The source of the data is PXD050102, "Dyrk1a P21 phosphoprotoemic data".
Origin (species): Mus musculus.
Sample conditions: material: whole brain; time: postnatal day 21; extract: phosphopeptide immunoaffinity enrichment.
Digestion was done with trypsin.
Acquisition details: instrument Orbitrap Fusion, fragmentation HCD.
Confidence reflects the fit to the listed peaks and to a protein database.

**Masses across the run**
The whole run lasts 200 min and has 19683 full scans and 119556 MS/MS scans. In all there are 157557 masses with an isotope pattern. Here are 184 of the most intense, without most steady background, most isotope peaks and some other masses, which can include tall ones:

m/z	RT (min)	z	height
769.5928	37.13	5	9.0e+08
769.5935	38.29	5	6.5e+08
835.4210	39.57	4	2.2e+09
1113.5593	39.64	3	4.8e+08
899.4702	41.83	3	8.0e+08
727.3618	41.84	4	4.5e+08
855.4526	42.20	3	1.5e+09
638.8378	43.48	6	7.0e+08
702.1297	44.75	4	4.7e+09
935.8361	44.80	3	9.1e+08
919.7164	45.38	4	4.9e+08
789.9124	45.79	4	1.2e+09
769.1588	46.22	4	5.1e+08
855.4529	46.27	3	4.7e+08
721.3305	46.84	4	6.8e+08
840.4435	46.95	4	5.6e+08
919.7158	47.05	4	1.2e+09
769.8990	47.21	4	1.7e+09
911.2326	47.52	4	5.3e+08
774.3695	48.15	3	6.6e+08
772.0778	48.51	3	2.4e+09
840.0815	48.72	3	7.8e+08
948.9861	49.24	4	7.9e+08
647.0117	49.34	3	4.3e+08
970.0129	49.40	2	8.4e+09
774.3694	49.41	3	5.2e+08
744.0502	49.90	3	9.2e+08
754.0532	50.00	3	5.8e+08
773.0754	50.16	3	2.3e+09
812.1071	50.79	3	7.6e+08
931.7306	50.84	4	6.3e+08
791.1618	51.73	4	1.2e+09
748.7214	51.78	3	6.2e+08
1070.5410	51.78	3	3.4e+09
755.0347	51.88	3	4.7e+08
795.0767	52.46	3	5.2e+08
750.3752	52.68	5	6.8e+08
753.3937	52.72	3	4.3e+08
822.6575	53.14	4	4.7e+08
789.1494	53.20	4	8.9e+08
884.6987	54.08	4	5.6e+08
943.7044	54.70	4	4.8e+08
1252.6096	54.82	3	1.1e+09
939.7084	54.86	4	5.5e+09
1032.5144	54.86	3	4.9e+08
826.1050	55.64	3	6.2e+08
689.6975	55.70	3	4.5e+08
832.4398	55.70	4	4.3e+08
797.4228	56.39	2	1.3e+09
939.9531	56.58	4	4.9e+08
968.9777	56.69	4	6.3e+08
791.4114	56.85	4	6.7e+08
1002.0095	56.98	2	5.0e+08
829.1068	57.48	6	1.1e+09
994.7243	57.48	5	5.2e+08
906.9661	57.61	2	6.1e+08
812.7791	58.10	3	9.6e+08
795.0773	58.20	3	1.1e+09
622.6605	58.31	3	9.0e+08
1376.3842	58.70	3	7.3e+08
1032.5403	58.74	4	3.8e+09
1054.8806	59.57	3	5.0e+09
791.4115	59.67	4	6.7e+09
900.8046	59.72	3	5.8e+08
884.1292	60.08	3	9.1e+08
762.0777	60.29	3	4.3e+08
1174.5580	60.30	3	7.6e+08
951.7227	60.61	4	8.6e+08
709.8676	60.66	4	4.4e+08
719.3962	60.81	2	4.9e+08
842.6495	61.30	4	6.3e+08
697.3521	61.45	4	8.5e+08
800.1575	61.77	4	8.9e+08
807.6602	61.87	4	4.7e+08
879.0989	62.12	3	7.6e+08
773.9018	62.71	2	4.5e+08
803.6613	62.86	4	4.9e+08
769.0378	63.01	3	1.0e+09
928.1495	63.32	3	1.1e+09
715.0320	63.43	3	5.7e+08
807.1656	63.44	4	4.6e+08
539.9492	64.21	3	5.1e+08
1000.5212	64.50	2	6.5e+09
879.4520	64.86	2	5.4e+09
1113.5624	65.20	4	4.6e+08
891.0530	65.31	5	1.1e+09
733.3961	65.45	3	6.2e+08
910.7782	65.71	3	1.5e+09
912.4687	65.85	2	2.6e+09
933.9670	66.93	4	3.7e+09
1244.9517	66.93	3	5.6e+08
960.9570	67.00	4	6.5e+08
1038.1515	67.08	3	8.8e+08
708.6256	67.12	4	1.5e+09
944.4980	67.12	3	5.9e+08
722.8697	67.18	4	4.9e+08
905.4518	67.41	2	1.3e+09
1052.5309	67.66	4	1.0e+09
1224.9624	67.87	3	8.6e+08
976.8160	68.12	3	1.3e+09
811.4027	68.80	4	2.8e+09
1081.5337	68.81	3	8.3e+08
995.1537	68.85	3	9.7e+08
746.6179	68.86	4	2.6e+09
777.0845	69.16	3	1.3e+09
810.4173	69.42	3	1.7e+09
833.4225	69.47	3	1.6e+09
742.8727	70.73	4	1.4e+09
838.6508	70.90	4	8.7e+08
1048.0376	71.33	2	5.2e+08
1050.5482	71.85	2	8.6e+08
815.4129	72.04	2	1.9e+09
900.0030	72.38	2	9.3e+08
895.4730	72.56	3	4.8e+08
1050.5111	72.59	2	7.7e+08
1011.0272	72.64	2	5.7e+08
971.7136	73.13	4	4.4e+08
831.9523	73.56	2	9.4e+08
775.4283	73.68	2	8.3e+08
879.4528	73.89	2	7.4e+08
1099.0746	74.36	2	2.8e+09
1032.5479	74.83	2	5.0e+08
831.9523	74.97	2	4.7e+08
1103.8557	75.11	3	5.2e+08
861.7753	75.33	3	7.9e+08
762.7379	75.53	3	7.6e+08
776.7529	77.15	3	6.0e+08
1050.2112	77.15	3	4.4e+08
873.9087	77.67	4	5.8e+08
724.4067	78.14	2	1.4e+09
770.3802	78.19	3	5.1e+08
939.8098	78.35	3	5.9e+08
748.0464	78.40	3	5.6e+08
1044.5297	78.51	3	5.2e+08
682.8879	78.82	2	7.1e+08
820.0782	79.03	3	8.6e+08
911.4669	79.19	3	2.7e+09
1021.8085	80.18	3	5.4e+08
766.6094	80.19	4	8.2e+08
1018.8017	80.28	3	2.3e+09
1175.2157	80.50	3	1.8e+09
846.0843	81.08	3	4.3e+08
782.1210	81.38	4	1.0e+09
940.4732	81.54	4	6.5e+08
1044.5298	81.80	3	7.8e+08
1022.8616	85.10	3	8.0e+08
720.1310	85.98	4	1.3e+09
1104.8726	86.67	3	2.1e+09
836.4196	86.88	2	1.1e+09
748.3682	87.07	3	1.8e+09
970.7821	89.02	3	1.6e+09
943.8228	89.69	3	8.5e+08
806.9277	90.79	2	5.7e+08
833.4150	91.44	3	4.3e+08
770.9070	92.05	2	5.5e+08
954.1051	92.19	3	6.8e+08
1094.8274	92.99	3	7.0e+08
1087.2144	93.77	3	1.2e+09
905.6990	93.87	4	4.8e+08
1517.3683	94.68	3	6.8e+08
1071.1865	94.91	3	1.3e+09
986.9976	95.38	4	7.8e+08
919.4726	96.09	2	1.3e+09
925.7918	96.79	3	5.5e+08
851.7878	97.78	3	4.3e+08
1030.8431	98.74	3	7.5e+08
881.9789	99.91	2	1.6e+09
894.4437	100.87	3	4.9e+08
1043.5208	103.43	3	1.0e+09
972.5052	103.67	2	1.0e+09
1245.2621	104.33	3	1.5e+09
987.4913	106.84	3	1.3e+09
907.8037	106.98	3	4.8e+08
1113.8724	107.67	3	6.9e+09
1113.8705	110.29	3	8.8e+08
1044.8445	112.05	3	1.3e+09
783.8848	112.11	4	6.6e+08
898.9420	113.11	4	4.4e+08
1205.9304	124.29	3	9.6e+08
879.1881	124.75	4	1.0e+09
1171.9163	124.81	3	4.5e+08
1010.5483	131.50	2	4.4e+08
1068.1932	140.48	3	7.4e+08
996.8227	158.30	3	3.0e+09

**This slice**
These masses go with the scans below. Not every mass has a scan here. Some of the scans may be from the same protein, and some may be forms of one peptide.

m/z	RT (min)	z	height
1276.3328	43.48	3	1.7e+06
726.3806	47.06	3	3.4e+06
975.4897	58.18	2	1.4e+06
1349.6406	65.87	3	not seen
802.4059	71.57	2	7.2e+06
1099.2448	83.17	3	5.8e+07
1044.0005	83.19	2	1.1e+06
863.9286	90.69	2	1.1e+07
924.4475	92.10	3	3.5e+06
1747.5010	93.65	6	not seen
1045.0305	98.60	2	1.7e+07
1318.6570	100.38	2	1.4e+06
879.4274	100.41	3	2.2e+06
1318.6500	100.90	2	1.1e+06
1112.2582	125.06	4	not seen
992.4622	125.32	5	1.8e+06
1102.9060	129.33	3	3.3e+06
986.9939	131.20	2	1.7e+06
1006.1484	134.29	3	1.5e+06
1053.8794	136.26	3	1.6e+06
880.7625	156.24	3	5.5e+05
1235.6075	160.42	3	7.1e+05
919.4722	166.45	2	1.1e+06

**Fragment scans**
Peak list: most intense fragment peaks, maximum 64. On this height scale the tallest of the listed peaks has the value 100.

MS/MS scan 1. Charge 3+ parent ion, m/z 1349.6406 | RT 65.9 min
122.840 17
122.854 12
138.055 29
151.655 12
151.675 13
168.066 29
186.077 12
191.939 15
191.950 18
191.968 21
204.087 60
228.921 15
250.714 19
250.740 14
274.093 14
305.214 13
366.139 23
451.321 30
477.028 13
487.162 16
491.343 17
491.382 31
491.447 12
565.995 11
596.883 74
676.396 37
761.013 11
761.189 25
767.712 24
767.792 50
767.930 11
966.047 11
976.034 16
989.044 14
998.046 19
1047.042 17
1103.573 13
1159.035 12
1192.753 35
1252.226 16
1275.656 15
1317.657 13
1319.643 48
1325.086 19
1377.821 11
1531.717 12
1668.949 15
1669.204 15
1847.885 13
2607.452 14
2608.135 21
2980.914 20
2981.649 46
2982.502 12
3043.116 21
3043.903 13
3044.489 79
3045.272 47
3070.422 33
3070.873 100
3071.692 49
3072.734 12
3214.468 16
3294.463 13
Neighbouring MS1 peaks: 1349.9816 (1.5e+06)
Marked peaks: no assignments
Candidate peptides: no reliable match

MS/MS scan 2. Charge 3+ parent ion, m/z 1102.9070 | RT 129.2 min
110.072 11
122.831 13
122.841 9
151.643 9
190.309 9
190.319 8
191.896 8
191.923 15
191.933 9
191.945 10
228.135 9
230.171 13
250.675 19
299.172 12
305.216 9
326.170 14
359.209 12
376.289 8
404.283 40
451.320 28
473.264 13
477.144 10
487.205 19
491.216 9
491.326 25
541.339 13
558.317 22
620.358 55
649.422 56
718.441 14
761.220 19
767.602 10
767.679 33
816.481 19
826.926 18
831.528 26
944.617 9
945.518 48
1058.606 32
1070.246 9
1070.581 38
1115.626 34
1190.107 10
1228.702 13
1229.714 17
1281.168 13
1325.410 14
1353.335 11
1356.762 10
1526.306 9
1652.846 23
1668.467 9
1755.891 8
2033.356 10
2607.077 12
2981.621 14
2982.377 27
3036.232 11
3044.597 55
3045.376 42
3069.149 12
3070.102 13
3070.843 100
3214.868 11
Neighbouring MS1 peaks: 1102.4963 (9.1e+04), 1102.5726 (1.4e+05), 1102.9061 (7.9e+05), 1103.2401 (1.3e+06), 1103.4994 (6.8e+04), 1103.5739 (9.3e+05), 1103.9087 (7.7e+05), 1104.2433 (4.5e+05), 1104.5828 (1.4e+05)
Marked peaks: y3 (649.422) | b3 (620.358) | b6 (945.518) | b1 (404.283) | b8 (1115.626) | b7 (1058.606) | y1 (451.320) | y5-98 (831.528) | y12-98 (1652.846) | b5 (816.481) | y12-98(2+) (826.926) | b9 iso1 (1229.714) | internal EPV (326.170) | y4-98 (718.441) | b9 (1228.702) | y7-98(2+) (541.339) | internal GIQ (299.172) | imm. H (110.072) | b10 (1356.762) | intact tag (305.216) | p-98(3+) (1070.246) | y6-98 (944.617) | a1 (376.289)
Candidate peptides:
1. [+304.2071]-VSEPVEIGIQVTPDEDDHLLS[+79.9663]PTK[+304.2071] | high, 99%

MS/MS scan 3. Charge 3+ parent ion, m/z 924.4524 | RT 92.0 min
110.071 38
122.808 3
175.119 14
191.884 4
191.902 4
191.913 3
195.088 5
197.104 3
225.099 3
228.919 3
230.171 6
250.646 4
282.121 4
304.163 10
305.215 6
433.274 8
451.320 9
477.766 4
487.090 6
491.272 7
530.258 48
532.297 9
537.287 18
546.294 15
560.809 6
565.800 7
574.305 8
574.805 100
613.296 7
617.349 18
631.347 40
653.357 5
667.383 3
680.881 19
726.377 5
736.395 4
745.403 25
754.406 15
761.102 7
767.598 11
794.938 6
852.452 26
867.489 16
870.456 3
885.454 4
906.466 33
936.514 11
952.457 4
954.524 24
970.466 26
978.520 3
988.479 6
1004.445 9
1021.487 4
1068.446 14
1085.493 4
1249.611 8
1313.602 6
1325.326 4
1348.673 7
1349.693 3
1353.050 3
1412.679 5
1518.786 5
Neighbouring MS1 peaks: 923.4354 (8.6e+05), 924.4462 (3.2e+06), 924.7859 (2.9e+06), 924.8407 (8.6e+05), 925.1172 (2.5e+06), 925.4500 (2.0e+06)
Marked peaks: b8(2+) (574.805) | y4 (530.258) | b9(2+) (631.347) | imm. H (110.071) | b13(2+) (852.452) | y8-98 (970.466) | b11(2+) (745.403) | b6 (954.524) | b10(2+) (680.881) | b7-18(2+) (537.287) | b5 (867.489) | b4 (754.406) | b7(2+) (546.294) | y1 (175.119) | y8 (1068.446) | b6-18 (936.514) | y2 (304.163) | y8-64 (1004.445) | b1 (433.274) | b8-18(2+) (565.800) | y5-98 (613.296) | b12(2+) (794.938) | y11-98 (1313.602) | intact tag (305.215) | y12-98 (1412.679) | internal HG (195.088) | y6-98 (726.377) | b3 (653.357) | b4-18 (736.395) | y9-98 (1085.493) | internal SHG (282.121) | internal SH-28 (197.104) | internal SH (225.099)
Candidate peptides:
1. [+304.2071]-QYGTISHGIVEVDPM[+15.9949]LT[+79.9663]PEER | high, 99%

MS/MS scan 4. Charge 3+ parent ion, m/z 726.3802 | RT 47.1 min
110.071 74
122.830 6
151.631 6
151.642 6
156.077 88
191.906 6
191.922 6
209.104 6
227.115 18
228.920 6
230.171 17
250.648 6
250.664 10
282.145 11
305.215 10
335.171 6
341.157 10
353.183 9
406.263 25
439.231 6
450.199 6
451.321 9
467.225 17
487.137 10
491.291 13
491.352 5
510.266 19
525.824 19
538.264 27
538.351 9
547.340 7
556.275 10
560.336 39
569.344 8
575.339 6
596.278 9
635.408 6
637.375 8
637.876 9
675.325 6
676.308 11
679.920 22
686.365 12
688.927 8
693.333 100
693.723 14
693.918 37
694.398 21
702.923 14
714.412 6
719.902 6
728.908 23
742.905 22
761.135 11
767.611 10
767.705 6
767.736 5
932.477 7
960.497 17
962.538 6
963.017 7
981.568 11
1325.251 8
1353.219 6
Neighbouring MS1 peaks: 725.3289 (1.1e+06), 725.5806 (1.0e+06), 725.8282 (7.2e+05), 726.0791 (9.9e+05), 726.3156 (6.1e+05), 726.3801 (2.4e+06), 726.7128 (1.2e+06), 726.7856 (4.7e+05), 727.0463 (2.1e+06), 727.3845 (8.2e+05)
Marked peaks: y7 (693.333) | y1 (156.077) | imm. H (110.071) | b5-98(2+) (560.336) | b8-98(2+) (693.918) | internal PPSANA (538.264) | b1 (406.263) | b8(2+) (742.905) | b4(2+) (525.824) | y2 (227.115) | y10 (960.497) | internal PPSAN (467.225) | p-98(3+) (693.723) | b7(2+) (686.365) | internal PPS (282.145) | y7-17 (676.308) | intact tag (305.215) | y3 (341.157) | y6 (596.278) | b7-98(2+) iso1 (637.876) | internal PPSA (353.183) | b7-98(2+) (637.375) | y7-18 (675.325) | b14-98(2+) (962.538) | y2-18 (209.104)
Candidate peptides:
1. [+304.2071]-TPK[+304.2071]DS[+79.9663]PGIPPSANAH | high, 99%

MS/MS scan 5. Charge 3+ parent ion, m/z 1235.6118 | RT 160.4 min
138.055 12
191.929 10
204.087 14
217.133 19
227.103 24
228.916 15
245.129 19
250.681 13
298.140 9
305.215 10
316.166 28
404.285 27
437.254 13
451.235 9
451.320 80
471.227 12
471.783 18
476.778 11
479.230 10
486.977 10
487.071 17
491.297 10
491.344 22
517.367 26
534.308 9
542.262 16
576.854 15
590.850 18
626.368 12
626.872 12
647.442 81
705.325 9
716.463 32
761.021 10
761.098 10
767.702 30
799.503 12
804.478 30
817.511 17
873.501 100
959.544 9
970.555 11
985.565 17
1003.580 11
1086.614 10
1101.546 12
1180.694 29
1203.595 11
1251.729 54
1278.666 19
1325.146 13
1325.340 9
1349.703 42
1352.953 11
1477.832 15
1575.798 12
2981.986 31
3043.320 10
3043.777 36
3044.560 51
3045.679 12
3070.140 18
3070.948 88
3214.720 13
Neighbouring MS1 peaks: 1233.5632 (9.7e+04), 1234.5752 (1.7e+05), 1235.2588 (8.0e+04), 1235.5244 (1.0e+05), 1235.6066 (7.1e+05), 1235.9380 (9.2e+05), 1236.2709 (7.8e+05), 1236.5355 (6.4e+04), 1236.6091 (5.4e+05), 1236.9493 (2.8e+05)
Marked peaks: b6-98 (873.501) | y3 (647.442) | y1 (451.320) | b10-98 (1251.729) | b10 (1349.703) | y4-98 (716.463) | b5 (804.478) | b9-98 (1180.694) | internal PFA (316.166) | b1 (404.285) | b2 (517.367) | internal PE (227.103) | b9 (1278.666) | internal PF (245.129) | internal PF-28 (217.133) | y5-98 (817.511) | internal PEPFA (542.262) | b12-98 (1477.832) | internal PEPF (471.227) | b12 (1575.798) | y7 (1101.546) | b7-98 (970.555) | y7-98 (1003.580) | internal PFAY (479.230) | intact tag (305.215) | internal APE (298.140) | internal PEPFAY (705.325)
Candidate peptides:
1. [+304.2071]-VLGTES[+79.9663]PPLAPEPFAYTSC[+57.0215]TTGETS[+79.9663]PVK[+304.2071] | fairly high, 90%

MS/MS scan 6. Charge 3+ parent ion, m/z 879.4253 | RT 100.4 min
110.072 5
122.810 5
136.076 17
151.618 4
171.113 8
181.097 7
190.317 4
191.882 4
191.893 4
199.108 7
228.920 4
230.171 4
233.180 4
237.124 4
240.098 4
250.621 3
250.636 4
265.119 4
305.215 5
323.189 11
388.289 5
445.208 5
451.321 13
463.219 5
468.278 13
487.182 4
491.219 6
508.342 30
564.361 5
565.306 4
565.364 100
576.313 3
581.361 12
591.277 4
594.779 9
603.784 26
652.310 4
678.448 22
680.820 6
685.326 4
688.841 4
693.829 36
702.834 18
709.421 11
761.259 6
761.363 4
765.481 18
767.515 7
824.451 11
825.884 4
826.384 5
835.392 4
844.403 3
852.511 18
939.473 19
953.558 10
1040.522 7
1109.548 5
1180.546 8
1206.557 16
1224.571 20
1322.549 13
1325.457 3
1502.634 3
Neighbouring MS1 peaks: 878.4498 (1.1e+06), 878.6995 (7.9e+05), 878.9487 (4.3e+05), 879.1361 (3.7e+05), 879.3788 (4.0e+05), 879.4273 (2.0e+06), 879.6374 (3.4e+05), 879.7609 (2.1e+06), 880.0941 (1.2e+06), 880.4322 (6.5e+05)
Marked peaks: y3 (565.364) | y2 (508.342) | y4 (678.448) | b8-98 (1224.571) | b5 (939.473) | y6 (852.511) | y5 (765.481) | imm. Y (136.076) | b1 (468.278) | b8 (1322.549) | y1 (451.321) | b2 (581.361) | b3 (709.421) | b4 (824.451) | y7 (953.558) | internal LG (171.113) | internal PT-18 (181.097) | internal PT (199.108) | b6 (1040.522) | intact tag (305.215) | internal PTYT (463.219) | b7-98 (1109.548) | internal TY-28 (237.124) | internal TY (265.119) | b10-18 (1502.634)
Candidate peptides:
1. [+304.2071]-YLQDDTS[+79.9663]DPTYTSSLGGK[+304.2071] | fairly high, 95%

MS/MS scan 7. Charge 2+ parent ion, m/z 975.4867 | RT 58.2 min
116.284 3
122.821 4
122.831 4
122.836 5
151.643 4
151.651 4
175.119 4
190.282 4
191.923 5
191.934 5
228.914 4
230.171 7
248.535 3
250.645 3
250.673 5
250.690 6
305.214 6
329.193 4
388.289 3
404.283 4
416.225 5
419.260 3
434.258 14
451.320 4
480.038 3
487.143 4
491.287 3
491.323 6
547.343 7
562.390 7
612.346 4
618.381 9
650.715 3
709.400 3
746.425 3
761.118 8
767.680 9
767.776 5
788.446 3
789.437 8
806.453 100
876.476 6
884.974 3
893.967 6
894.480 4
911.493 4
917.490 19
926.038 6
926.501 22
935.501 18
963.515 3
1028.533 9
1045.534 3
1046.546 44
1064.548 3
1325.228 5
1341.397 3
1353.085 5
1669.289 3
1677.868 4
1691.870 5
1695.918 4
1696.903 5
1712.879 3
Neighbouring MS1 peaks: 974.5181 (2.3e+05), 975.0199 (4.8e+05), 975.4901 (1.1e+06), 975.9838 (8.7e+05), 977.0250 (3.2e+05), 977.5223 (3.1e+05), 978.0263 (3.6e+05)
Marked peaks: y8 (806.453) | b8-98 (1046.546) | p-98(2+) (926.501) | b1 (434.258) | b3 (618.381) | b5 (789.437) | b2 (547.343) | intact tag (305.214) | b6 (876.476) | y4 (416.225) | y3 (329.193) | b15-98 (1677.868) | y6 (612.346) | y1 (175.119) | y7 (709.400) | b7 (963.515) | y8-18 (788.446)
Candidate peptides:
1. [+304.2071]-ELAGNSST[+79.9663]PPPVSPGR | fairly high, 95%

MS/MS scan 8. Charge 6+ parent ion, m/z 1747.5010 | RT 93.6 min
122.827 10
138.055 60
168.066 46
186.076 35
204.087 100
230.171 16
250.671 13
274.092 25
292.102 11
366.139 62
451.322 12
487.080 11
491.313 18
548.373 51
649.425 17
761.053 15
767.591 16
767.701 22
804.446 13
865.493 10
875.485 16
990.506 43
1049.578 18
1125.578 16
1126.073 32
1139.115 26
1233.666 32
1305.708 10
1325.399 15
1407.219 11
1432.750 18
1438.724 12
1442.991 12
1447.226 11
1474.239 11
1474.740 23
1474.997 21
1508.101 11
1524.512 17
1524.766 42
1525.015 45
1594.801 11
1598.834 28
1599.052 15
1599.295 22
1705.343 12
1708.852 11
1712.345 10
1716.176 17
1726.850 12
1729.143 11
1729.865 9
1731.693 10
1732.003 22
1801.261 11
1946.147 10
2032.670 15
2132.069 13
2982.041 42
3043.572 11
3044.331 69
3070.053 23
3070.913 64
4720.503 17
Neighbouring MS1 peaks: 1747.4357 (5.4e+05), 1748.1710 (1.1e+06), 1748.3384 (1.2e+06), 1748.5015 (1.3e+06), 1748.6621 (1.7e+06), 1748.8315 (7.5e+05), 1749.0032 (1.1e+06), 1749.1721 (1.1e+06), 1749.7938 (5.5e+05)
Marked peaks: no assignments
Candidate peptides: unidentified

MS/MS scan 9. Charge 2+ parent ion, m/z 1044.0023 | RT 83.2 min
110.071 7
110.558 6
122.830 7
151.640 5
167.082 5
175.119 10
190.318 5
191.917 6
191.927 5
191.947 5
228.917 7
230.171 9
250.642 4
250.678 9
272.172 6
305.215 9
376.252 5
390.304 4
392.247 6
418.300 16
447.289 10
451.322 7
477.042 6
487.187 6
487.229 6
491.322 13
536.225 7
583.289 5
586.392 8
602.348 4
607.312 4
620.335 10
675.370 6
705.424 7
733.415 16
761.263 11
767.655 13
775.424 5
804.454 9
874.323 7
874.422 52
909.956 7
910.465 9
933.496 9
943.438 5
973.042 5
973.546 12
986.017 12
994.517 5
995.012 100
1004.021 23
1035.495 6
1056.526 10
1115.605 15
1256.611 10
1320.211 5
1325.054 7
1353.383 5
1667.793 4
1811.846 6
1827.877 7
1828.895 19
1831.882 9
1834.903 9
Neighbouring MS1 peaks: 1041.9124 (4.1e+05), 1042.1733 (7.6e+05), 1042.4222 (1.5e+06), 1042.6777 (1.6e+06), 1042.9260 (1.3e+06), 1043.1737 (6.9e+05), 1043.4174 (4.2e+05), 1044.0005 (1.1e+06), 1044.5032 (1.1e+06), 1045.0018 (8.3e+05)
Marked peaks: p-98(2+) (995.012) | y8 (874.422) | b4 (733.415) | b8-98 (1115.605) | y10-98 (1056.526) | y1 (175.119) | y12-98 (1256.611) | b3 (620.335) | intact tag (305.215) | b6 (933.496) | b5 (804.454) | y4 (536.225) | a4 (705.424) | p-17(2+) (1035.495) | b1 (392.247) | y9-98 (943.438)
Candidate peptides:
1. [+304.2071]-SNNIAELS[+79.9663]PGAINSC[+57.0215]R | high, 99%

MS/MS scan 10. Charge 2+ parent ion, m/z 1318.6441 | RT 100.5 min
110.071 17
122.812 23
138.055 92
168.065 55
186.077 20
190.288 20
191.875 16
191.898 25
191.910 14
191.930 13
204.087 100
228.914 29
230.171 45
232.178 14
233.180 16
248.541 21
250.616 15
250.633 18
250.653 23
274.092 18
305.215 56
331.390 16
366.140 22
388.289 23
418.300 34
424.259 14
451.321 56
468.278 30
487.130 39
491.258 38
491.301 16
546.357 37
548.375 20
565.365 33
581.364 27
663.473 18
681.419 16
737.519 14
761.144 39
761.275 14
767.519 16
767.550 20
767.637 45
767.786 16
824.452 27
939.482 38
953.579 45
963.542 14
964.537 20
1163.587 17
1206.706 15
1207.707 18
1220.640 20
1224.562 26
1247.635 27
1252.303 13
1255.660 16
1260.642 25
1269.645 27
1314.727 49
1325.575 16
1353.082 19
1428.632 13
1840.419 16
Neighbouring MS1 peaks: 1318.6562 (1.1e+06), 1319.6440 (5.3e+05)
Marked peaks: intact tag (305.215) | y1 (451.321) | y10 (1314.727) | b5 (939.482) | y3 (565.365) | b1 (468.278) | b4 (824.452) | b2 (581.364) | p-98(2+) (1269.645)
Candidate peptides:
1. [+304.2071]-YLQDDTS[+79.9663]DPTYTSSLGGK[+304.2071] | low, 45%
2. [+304.2071]-YLQDDT[+79.9663]SDPTYTSSLGGK[+304.2071] | low, 40%

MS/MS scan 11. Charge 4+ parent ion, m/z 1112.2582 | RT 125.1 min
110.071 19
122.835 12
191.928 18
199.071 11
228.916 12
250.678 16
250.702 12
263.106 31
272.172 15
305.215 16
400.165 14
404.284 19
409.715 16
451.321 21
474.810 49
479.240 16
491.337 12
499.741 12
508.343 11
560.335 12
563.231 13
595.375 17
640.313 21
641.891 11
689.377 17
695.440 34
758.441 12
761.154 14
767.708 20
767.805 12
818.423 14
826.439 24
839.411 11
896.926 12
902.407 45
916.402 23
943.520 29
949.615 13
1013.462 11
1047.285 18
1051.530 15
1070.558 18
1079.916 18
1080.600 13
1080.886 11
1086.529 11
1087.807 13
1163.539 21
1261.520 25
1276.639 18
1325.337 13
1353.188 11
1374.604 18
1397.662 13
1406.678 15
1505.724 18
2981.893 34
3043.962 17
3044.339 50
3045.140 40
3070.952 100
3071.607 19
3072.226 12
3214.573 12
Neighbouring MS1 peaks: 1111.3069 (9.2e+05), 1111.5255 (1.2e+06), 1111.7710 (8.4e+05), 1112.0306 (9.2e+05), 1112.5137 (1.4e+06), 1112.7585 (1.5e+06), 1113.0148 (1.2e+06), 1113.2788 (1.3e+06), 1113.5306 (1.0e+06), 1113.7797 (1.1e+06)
Marked peaks: y7 (902.407) | y2 (263.106) | b8 (1261.520) | b5 (916.402) | b8-98 (1163.539) | internal PELYH (640.313) | imm. H (110.071) | b1 (404.284) | b9 (1374.604) | b4-98 (689.377) | intact tag (305.215) | internal PPFH (479.240) | b16-98(2+) (1051.530) | y3 (400.165) | b5-98 (818.423) | y4 (563.231) | b3-98 (560.335)
Candidate peptides:
1. [+304.2071]-VS[+79.9663]SEESEEIPPFHPLHPFPSLSENEDTQPELYHPM[+15.9949] | low, 45%
2. [+304.2071]-VSS[+79.9663]EESEEIPPFHPLHPFPSLSENEDTQPELYHPM[+15.9949] | low, 45%

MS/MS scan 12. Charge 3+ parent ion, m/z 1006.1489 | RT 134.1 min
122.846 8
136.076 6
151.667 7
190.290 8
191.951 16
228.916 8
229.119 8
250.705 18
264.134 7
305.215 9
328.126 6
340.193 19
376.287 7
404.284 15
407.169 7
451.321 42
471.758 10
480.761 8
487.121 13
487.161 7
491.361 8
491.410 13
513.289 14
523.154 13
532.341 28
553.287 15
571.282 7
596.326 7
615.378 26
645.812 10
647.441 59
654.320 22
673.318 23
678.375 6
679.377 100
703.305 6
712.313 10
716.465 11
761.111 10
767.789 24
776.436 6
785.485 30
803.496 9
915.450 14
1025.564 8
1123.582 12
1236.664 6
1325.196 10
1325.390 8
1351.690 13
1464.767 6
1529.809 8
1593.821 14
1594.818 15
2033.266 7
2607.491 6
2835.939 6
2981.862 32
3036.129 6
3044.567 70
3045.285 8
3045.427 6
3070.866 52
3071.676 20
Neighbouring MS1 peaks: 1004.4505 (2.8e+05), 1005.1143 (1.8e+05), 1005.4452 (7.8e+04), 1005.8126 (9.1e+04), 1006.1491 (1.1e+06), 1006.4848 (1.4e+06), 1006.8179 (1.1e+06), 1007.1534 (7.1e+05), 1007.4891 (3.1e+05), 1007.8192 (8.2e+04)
Marked peaks: b3 (679.377) | y3 (647.441) | y1 (451.321) | b2 (532.341) | b3-64 (615.378) | internal PPSYLD (673.318) | b11 iso1 (1594.818) | b1 (404.284) | b11 (1593.821) | b9 (1351.690) | internal PSS[+79.9663]GN (523.154) | b7 (1123.582) | y4-98 (716.465) | y10(2+) (712.313) | intact tag (305.215) | y5-98 (803.496) | y8-98(2+) (571.282) | a1 (376.287) | b8 (1236.664) | imm. Y (136.076) | b10 (1464.767) | y10-18(2+) (703.305) | b4 (776.436)
Candidate peptides:
1. [+304.2071]-VQM[+15.9949]PPSYLDLEPSS[+79.9663]GNSS[+79.9663]PVK[+304.2071] | medium, 75%
2. [+304.2071]-VQM[+15.9949]PPSYLDLEPS[+79.9663]SGNSS[+79.9663]PVK[+304.2071] | very low, 15%

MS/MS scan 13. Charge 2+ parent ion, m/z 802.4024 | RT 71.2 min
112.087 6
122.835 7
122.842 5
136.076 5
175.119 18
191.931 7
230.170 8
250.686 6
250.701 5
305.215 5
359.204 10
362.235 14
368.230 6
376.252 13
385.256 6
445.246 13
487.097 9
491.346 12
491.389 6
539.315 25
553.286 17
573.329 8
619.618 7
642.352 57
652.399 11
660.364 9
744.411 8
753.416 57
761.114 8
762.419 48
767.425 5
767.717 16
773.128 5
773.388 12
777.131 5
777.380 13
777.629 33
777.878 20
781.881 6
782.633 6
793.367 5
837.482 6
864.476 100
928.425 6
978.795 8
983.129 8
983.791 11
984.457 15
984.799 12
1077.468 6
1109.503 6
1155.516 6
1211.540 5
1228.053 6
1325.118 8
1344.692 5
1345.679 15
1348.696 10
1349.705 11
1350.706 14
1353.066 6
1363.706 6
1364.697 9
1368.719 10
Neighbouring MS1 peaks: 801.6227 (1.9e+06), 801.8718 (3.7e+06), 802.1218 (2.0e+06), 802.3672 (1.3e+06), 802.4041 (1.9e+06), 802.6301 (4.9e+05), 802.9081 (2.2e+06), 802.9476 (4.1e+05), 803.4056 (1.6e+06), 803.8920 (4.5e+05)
Marked peaks: y8 (864.476) | b4-98 (642.352) | p-98(2+) (753.416) | y1 (175.119) | b1 (362.235) | b3 (573.329) | imm. R-17 (112.087) | y3 (385.256) | y3-17 (368.230) | intact tag (305.215) | y7 (767.425)
Candidate peptides:
1. [+304.2071]-GPNS[+79.9663]PPPGMPLR | high, 99%

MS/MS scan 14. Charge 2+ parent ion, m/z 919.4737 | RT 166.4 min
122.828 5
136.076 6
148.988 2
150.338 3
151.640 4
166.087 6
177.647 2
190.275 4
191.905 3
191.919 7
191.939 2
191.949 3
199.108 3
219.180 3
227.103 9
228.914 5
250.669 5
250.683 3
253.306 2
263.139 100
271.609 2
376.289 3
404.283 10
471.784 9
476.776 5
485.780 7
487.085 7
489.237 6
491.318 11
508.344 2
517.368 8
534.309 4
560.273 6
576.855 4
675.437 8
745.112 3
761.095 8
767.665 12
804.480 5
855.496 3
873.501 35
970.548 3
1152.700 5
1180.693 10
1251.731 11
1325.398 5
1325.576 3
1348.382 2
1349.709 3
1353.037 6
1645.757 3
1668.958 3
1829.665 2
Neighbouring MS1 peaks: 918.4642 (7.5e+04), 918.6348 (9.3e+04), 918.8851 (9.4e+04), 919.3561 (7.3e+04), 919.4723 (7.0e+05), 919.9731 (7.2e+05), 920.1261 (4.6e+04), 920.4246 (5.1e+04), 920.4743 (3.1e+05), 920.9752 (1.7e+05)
Relative to scan 5, this peptide measures about 1866.88 Da lighter. The peaks in common include scan 5's b1, b2, b5 and b10.
Marked peaks: y2 (263.139) | b6-98 (873.501) | b10-98 (1251.731) | b9-98 (1180.693) | b1 (404.283) | internal PE (227.103) | b2 (517.368) | b4 (675.437) | y1 (166.087) | y5 (560.273) | y4 (489.237) | b5 (804.480) | internal PE-28 (199.108) | b10 (1349.709) | a1 (376.289) | b7-98 (970.548)
Candidate peptides:
1. [+304.2071]-VLGTES[+79.9663]PPLAPEPF | high, 99%

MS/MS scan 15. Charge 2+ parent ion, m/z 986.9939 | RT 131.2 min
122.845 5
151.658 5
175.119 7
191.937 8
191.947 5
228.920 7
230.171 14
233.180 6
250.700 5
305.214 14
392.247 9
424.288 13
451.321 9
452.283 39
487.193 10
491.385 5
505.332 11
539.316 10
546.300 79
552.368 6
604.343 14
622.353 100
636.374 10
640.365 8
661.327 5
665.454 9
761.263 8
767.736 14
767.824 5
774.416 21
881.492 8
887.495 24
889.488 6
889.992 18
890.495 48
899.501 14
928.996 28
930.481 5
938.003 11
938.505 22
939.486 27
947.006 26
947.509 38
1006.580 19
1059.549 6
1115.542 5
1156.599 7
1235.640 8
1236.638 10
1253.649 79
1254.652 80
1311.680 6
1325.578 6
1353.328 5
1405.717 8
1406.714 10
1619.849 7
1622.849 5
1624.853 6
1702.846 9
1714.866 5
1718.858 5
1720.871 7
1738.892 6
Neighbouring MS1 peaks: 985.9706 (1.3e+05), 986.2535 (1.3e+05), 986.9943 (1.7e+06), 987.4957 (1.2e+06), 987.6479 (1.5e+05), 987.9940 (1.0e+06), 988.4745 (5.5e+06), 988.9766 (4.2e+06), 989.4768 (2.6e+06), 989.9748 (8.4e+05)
Marked peaks: b3-98 (622.353) | y13 iso1 (1254.652) | y13 (1253.649) | y6 (546.300) | b1 (452.283) | y9 (887.495) | p-98(2+) iso1 (938.505) | y8 (774.416) | intact tag (305.214) | a1 (424.288) | p-98(2+) (938.003) | y13-18 iso1 (1236.638) | b2 (539.316) | y13-18 (1235.640) | y12 (1156.599) | y1 (175.119) | y11 (1059.549) | y7 (661.327)
Candidate peptides:
1. [+304.2071]-FST[+79.9663]PPGDLLDGGLSGR | high, 99%

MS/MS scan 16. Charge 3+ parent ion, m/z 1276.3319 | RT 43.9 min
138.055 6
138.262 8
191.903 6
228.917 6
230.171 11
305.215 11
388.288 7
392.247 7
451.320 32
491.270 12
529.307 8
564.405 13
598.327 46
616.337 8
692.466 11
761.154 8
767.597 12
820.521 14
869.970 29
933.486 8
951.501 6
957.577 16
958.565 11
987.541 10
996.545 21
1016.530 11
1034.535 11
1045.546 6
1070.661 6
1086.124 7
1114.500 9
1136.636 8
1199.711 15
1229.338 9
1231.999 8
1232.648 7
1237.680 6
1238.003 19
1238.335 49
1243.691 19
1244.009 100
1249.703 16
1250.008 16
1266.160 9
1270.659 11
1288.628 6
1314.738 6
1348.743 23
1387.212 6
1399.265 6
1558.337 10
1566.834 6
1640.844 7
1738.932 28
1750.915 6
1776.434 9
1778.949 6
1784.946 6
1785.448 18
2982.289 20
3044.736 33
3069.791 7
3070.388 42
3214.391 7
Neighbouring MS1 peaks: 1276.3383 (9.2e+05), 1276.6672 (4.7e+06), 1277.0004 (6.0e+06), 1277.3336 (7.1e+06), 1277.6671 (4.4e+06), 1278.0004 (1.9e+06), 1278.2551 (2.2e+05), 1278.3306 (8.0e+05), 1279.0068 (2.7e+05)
Marked peaks: no assignments
Candidate peptides: none found

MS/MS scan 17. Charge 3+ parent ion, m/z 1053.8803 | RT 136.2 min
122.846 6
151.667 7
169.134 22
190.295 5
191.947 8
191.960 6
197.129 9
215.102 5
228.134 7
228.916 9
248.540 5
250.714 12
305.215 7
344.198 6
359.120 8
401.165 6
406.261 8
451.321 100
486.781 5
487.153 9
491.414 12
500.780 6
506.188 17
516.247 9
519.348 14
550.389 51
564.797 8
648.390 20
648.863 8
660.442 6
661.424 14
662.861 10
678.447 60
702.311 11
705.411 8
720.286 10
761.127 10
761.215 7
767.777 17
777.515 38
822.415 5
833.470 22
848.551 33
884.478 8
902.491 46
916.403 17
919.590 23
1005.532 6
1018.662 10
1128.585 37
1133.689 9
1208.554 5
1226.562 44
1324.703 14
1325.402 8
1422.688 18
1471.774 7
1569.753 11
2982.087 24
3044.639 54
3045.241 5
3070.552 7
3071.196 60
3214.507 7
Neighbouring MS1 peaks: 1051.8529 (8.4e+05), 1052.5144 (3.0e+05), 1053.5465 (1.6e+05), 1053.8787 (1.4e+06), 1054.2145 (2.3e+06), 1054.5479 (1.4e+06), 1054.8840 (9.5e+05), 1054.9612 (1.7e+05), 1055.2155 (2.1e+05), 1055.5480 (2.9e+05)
Marked peaks: y1 (451.321) | y3 (678.447) | y2 (550.389) | b6-98 (902.491) | b8 (1226.562) | y4 (777.515) | b8-98 (1128.585) | y5 (848.551) | y6 (919.590) | internal PV-28 (169.134) | b5 (833.470) | b3 (648.390) | b10 (1422.688) | b10-98 (1324.703) | y3-17 (661.424) | b2 (519.348) | b11 (1569.753) | y7 (1018.662) | y8 (1133.689) | internal PVFGD (516.247) | internal PV (197.129) | b4 (705.411) | b1 (406.261) | internal GDAD (359.120) | b11-98 (1471.774) | internal VQ (228.134) | intact tag (305.215) | internal DADV (401.165) | internal PVF (344.198) | internal DV (215.102) | b8-18 (1208.554)
Candidate peptides:
1. [+304.2071]-TIEGQS[+79.9663]PEPVFGDADVDVAAVQVK[+304.2071] | high, 99%

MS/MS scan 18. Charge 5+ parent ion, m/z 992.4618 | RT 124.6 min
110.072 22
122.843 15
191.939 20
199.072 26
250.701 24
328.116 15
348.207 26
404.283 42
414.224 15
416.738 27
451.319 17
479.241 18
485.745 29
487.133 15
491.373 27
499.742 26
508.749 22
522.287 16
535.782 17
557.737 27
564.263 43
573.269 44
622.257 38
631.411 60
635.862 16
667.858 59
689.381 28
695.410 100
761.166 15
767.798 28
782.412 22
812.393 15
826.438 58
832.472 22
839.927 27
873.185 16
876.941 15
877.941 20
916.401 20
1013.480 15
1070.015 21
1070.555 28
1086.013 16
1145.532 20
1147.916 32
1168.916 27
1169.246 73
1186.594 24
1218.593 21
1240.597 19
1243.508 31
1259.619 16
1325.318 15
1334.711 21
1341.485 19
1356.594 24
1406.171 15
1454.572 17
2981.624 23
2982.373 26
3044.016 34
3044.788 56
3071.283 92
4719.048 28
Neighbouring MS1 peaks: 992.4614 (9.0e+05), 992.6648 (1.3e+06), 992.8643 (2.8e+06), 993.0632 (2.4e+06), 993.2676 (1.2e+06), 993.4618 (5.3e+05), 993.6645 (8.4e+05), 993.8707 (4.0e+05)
Marked peaks: y3 (695.410) | y27(3+) iso1 (1169.246) | y3-64 (631.411) | y8(2+) (667.858) | b1 (404.283) | b8-98 (1243.508) | b4-98 (689.381) | y4(2+) (416.738) | y11(2+) (839.927) | y27(3+) (1168.916) | y3(2+) (348.207) | b9-98 (1356.594) | y10(2+) (782.412) | imm. H (110.072) | y4 (832.472) | y8 (1334.711) | b5 (916.401) | b8 (1341.485) | internal PPFH (479.241) | y1 (451.319) | b9 (1454.572) | y8-64(2+) (635.862) | y18(3+) (812.393)
Candidate peptides:
1. [+304.2071]-VSS[+79.9663]EES[+79.9663]EEIPPFHPLHPFPSLSENEDTQPELYHPM[+15.9949]K[+304.2071] | medium, 65%
2. [+304.2071]-VS[+79.9663]SEES[+79.9663]EEIPPFHPLHPFPSLSENEDTQPELYHPM[+15.9949]K[+304.2071] | very low, 25%

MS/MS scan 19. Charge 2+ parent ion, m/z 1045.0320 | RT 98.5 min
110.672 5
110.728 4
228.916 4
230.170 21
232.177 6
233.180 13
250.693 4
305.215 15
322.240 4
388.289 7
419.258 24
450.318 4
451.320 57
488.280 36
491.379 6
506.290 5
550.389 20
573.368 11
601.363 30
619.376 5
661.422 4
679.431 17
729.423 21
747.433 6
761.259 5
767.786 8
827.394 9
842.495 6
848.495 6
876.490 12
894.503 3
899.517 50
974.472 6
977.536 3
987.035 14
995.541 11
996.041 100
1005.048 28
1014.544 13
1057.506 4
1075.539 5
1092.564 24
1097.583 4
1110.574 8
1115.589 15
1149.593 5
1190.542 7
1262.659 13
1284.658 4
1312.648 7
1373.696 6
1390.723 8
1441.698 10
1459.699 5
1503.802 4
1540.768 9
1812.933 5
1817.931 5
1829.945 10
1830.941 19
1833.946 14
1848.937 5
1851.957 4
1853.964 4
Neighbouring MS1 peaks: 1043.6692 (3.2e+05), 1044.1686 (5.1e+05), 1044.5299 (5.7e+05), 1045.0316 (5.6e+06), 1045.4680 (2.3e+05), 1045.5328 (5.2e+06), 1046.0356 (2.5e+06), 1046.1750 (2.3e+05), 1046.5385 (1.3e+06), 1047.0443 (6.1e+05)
Marked peaks: p-98(2+) (996.041) | y1 (451.320) | y5 (899.517) | b2-98 (488.280) | b3-98 (601.363) | b1 (419.258) | b7-98 (1092.564) | b4-98 (729.423) | y2 (550.389) | y3 (679.431) | intact tag (305.215) | y7 (1115.589) | y8 (1262.659) | y6 (1014.544) | b5-98 (876.490) | b10-98 (1441.698) | b4 (827.394) | b11-98 (1540.768) | y9 (1390.723) | b9-98 (1312.648) | b7 (1190.542) | y9-17 (1373.696) | y4 (842.495) | b5 (974.472) | b8-98 (1149.593) | y10 (1503.802) | y7-18 (1097.583) | y3-18 (661.422) | b6-18 (1057.506) | b6-98 (977.536)
Candidate peptides:
1. [+304.2071]-NS[+79.9663]IQFTDGYEVK[+304.2071] | high, 99%

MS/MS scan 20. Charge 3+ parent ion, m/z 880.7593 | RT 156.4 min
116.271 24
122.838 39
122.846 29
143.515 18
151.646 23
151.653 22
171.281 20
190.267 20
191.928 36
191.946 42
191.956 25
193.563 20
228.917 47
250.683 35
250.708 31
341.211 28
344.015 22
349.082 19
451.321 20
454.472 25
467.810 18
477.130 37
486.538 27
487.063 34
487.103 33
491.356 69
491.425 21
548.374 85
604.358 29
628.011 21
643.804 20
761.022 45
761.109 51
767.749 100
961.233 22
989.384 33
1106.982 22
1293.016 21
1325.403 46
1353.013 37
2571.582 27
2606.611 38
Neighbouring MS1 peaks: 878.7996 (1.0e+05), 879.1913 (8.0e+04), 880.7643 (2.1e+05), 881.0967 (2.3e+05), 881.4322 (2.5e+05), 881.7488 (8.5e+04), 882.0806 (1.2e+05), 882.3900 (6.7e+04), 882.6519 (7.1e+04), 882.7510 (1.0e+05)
Marked peaks: no assignments
Candidate peptides: none found

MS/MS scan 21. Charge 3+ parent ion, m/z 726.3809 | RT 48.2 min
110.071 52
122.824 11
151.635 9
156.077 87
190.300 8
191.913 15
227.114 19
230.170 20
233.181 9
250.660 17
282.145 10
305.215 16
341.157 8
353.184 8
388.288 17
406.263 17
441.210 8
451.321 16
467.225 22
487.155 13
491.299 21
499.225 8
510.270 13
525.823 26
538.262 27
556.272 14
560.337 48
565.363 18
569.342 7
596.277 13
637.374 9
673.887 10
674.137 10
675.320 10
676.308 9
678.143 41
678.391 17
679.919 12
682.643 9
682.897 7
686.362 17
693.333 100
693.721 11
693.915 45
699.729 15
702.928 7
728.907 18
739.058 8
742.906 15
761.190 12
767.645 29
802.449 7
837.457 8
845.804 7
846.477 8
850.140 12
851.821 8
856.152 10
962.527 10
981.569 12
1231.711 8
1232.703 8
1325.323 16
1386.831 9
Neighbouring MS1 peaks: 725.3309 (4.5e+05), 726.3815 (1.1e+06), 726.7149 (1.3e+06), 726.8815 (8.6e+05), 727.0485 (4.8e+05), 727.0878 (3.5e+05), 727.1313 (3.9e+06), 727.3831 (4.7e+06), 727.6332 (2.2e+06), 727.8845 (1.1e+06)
Same precursor as scan 4. Shared peaks include that scan's b4(2+), b7(2+), b8(2+), y1, y2, y3, y6 and y7.
Marked peaks: y7 (693.333) | y1 (156.077) | imm. H (110.071) | b5-98(2+) (560.337) | b8-98(2+) (693.915) | internal PPSANA (538.262) | b4(2+) (525.823) | internal PPSAN (467.225) | y2 (227.114) | b1 (406.263) | b7(2+) (686.362) | intact tag (305.215) | b8(2+) (742.906) | y6 (596.277) | p-98(3+) (693.721) | y7-18 (675.320) | internal PPS (282.145) | b7-98(2+) (637.374) | b8-98 (1386.831) | y7-17 (676.308) | internal PPSA (353.184) | y14-98(2+) (837.457) | y5 (499.225) | y3 (341.157) | internal PSANA (441.210)
Candidate peptides:
1. [+304.2071]-TPK[+304.2071]DS[+79.9663]PGIPPSANAH | high, 99%

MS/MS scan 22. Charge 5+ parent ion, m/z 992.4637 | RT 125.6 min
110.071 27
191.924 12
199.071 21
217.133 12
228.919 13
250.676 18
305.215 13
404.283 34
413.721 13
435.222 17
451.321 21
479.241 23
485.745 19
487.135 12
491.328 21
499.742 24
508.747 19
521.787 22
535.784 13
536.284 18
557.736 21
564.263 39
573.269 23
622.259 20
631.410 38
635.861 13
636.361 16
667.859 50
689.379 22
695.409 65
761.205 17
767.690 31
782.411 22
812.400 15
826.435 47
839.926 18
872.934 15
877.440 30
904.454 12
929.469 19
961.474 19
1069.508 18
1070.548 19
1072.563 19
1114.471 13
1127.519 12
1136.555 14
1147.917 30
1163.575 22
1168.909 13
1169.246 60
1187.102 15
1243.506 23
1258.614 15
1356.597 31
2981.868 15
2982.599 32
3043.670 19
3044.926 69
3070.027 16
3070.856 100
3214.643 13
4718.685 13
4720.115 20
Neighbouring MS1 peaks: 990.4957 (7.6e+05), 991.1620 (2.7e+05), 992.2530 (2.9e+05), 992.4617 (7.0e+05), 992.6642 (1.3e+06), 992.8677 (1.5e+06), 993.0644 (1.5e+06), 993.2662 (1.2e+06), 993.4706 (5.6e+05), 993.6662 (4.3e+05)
Marked peaks: y3 (695.409) | y8(2+) (667.859) | y3-64 (631.410) | b1 (404.283) | b9-98 (1356.597) | imm. H (110.071) | internal PPFH (479.241) | b8-98 (1243.506) | b4-98 (689.379) | y10(2+) (782.411) | y1 (451.321) | y13(2+) (961.474) | y13-64(2+) (929.469) | y15(2+) (1069.508) | y11(2+) (839.926) | y8-64(2+) iso1 (636.361) | y18(3+) (812.400) | y26(3+) (1136.555) | b7-98 (1114.471) | y8-64(2+) (635.861) | intact tag (305.215) | y27(3+) (1168.909) | y12(2+) (904.454)
Candidate peptides:
1. [+304.2071]-VSS[+79.9663]EES[+79.9663]EEIPPFHPLHPFPSLSENEDTQPELYHPM[+15.9949]K[+304.2071] | low, 55%
2. [+304.2071]-VS[+79.9663]SEES[+79.9663]EEIPPFHPLHPFPSLSENEDTQPELYHPM[+15.9949]K[+304.2071] | very low, 35%

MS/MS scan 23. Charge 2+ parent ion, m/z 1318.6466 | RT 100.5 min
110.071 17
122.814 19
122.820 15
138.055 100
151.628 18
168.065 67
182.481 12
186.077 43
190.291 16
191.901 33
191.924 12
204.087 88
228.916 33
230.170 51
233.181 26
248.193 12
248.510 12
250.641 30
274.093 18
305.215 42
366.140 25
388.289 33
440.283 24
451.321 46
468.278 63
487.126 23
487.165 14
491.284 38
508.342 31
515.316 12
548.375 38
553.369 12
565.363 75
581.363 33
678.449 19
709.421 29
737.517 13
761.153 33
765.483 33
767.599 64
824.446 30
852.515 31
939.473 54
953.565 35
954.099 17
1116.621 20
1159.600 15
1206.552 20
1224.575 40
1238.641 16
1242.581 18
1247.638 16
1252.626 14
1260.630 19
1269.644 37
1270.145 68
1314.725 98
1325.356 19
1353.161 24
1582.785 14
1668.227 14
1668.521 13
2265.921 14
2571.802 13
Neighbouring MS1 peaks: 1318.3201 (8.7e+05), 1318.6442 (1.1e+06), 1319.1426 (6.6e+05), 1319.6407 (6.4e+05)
Same neutral mass as scan 6, in a different charge state and at about the same time. Shared peaks include scan 6's b5, y1, y2, y3, y4, y5, y6 and y7.
Marked peaks: y10 (1314.725) | y3 (565.363) | p-98(2+) iso1 (1270.145) | b1 (468.278) | b5 (939.473) | y1 (451.321) | intact tag (305.215) | b8-98 (1224.575) | p-98(2+) (1269.644) | y7 (953.565) | b2 (581.363) | y5 (765.483) | y2 (508.342) | y6 (852.515) | b4 (824.446) | b3 (709.421) | a1 (440.283) | y8 (1116.621) | y4 (678.449) | a2 (553.369)
Candidate peptides:
1. [+304.2071]-YLQDDTS[+79.9663]DPTYTSSLGGK[+304.2071] | low, 60%
2. [+304.2071]-YLQDDT[+79.9663]SDPTYTSSLGGK[+304.2071] | low, 40%

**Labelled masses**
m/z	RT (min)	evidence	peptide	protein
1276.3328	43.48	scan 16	no label	-
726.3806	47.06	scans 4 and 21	[+304.2071]-TPK[+304.2071]DS[+79.9663]PGIPPSANAH	Rps6ka3
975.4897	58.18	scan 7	[+304.2071]-ELAGNSST[+79.9663]PPPVSPGR	Bcl11b
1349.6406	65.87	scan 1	no label	-
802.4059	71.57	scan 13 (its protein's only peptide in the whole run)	[+304.2071]-GPNS[+79.9663]PPPGMPLR	Paat (rests on one peptide)
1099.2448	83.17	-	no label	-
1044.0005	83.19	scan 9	[+304.2071]-SNNIAELS[+79.9663]PGAINSC[+57.0215]R	Tbc1d30
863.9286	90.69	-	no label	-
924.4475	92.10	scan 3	[+304.2071]-QYGTISHGIVEVDPM[+15.9949]LT[+79.9663]PEER	Aplp2
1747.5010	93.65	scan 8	no label	-
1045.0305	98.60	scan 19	[+304.2071]-NS[+79.9663]IQFTDGYEVK[+304.2071]	Rps6ka3
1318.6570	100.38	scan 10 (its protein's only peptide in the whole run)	[+304.2071]-YLQDDTS[+79.9663]DPTYTSSLGGK[+304.2071] (site uncertain)	Ephb1 (rests on one peptide)
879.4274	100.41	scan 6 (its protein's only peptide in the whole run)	[+304.2071]-YLQDDTS[+79.9663]DPTYTSSLGGK[+304.2071]	Ephb1 (rests on one peptide)
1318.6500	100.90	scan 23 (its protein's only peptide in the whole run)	[+304.2071]-YLQDDTS[+79.9663]DPTYTSSLGGK[+304.2071] (site uncertain)	Ephb1 (rests on one peptide)
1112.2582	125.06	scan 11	[+304.2071]-VS[+79.9663]SEESEEIPPFHPLHPFPSLSENEDTQPELYHPM[+15.9949] (site uncertain)	Aplp2
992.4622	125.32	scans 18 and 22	[+304.2071]-VSS[+79.9663]EES[+79.9663]EEIPPFHPLHPFPSLSENEDTQPELYHPM[+15.9949]K[+304.2071] (site uncertain)	Aplp2
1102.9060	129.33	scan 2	[+304.2071]-VSEPVEIGIQVTPDEDDHLLS[+79.9663]PTK[+304.2071]	Bcl11b
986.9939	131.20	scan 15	[+304.2071]-FST[+79.9663]PPGDLLDGGLSGR	Bcl11b
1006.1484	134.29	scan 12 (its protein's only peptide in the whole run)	[+304.2071]-VQM[+15.9949]PPSYLDLEPSS[+79.9663]GNSS[+79.9663]PVK[+304.2071] (site uncertain)	Dop1b (rests on one peptide)
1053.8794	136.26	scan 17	[+304.2071]-TIEGQS[+79.9663]PEPVFGDADVDVAAVQVK[+304.2071]	Tbc1d30
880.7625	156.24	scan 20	no label	-
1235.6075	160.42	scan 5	[+304.2071]-VLGTES[+79.9663]PPLAPEPFAYTSC[+57.0215]TTGETS[+79.9663]PVK[+304.2071]	Dact2
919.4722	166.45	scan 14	[+304.2071]-VLGTES[+79.9663]PPLAPEPF	Dact2

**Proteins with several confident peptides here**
- Scans 2, 7 and 15: 3 peptides of B-cell lymphoma/leukemia 11B (Bcl11b, Q99PV8). These scans cover residues 108-131, 369-384 and 742-757 of its 884 residues.
- Scans 3, 11, 18 and 22: 3 peptides of Amyloid beta precursor like protein 2 (Aplp2, Q06335). These scans cover residues 532-567 and 664-684 of its 707 residues.
- Scans 4, 19 and 21: 2 peptides of Ribosomal protein S6 kinase alpha-3 (Rps6ka3, P18654). These scans cover residues 365-379 and 414-425 of its 740 residues.
- Scans 5 and 14: 2 peptides of Dapper homolog 2 (Dact2, Q7TN08). These scans cover residues 445-472 of its 757 residues.
- Scans 9 and 17: 2 peptides of TBC1 domain family member 30 (Tbc1d30, Q69ZT9). These scans cover residues 441-456 and 637-660 of its 766 residues.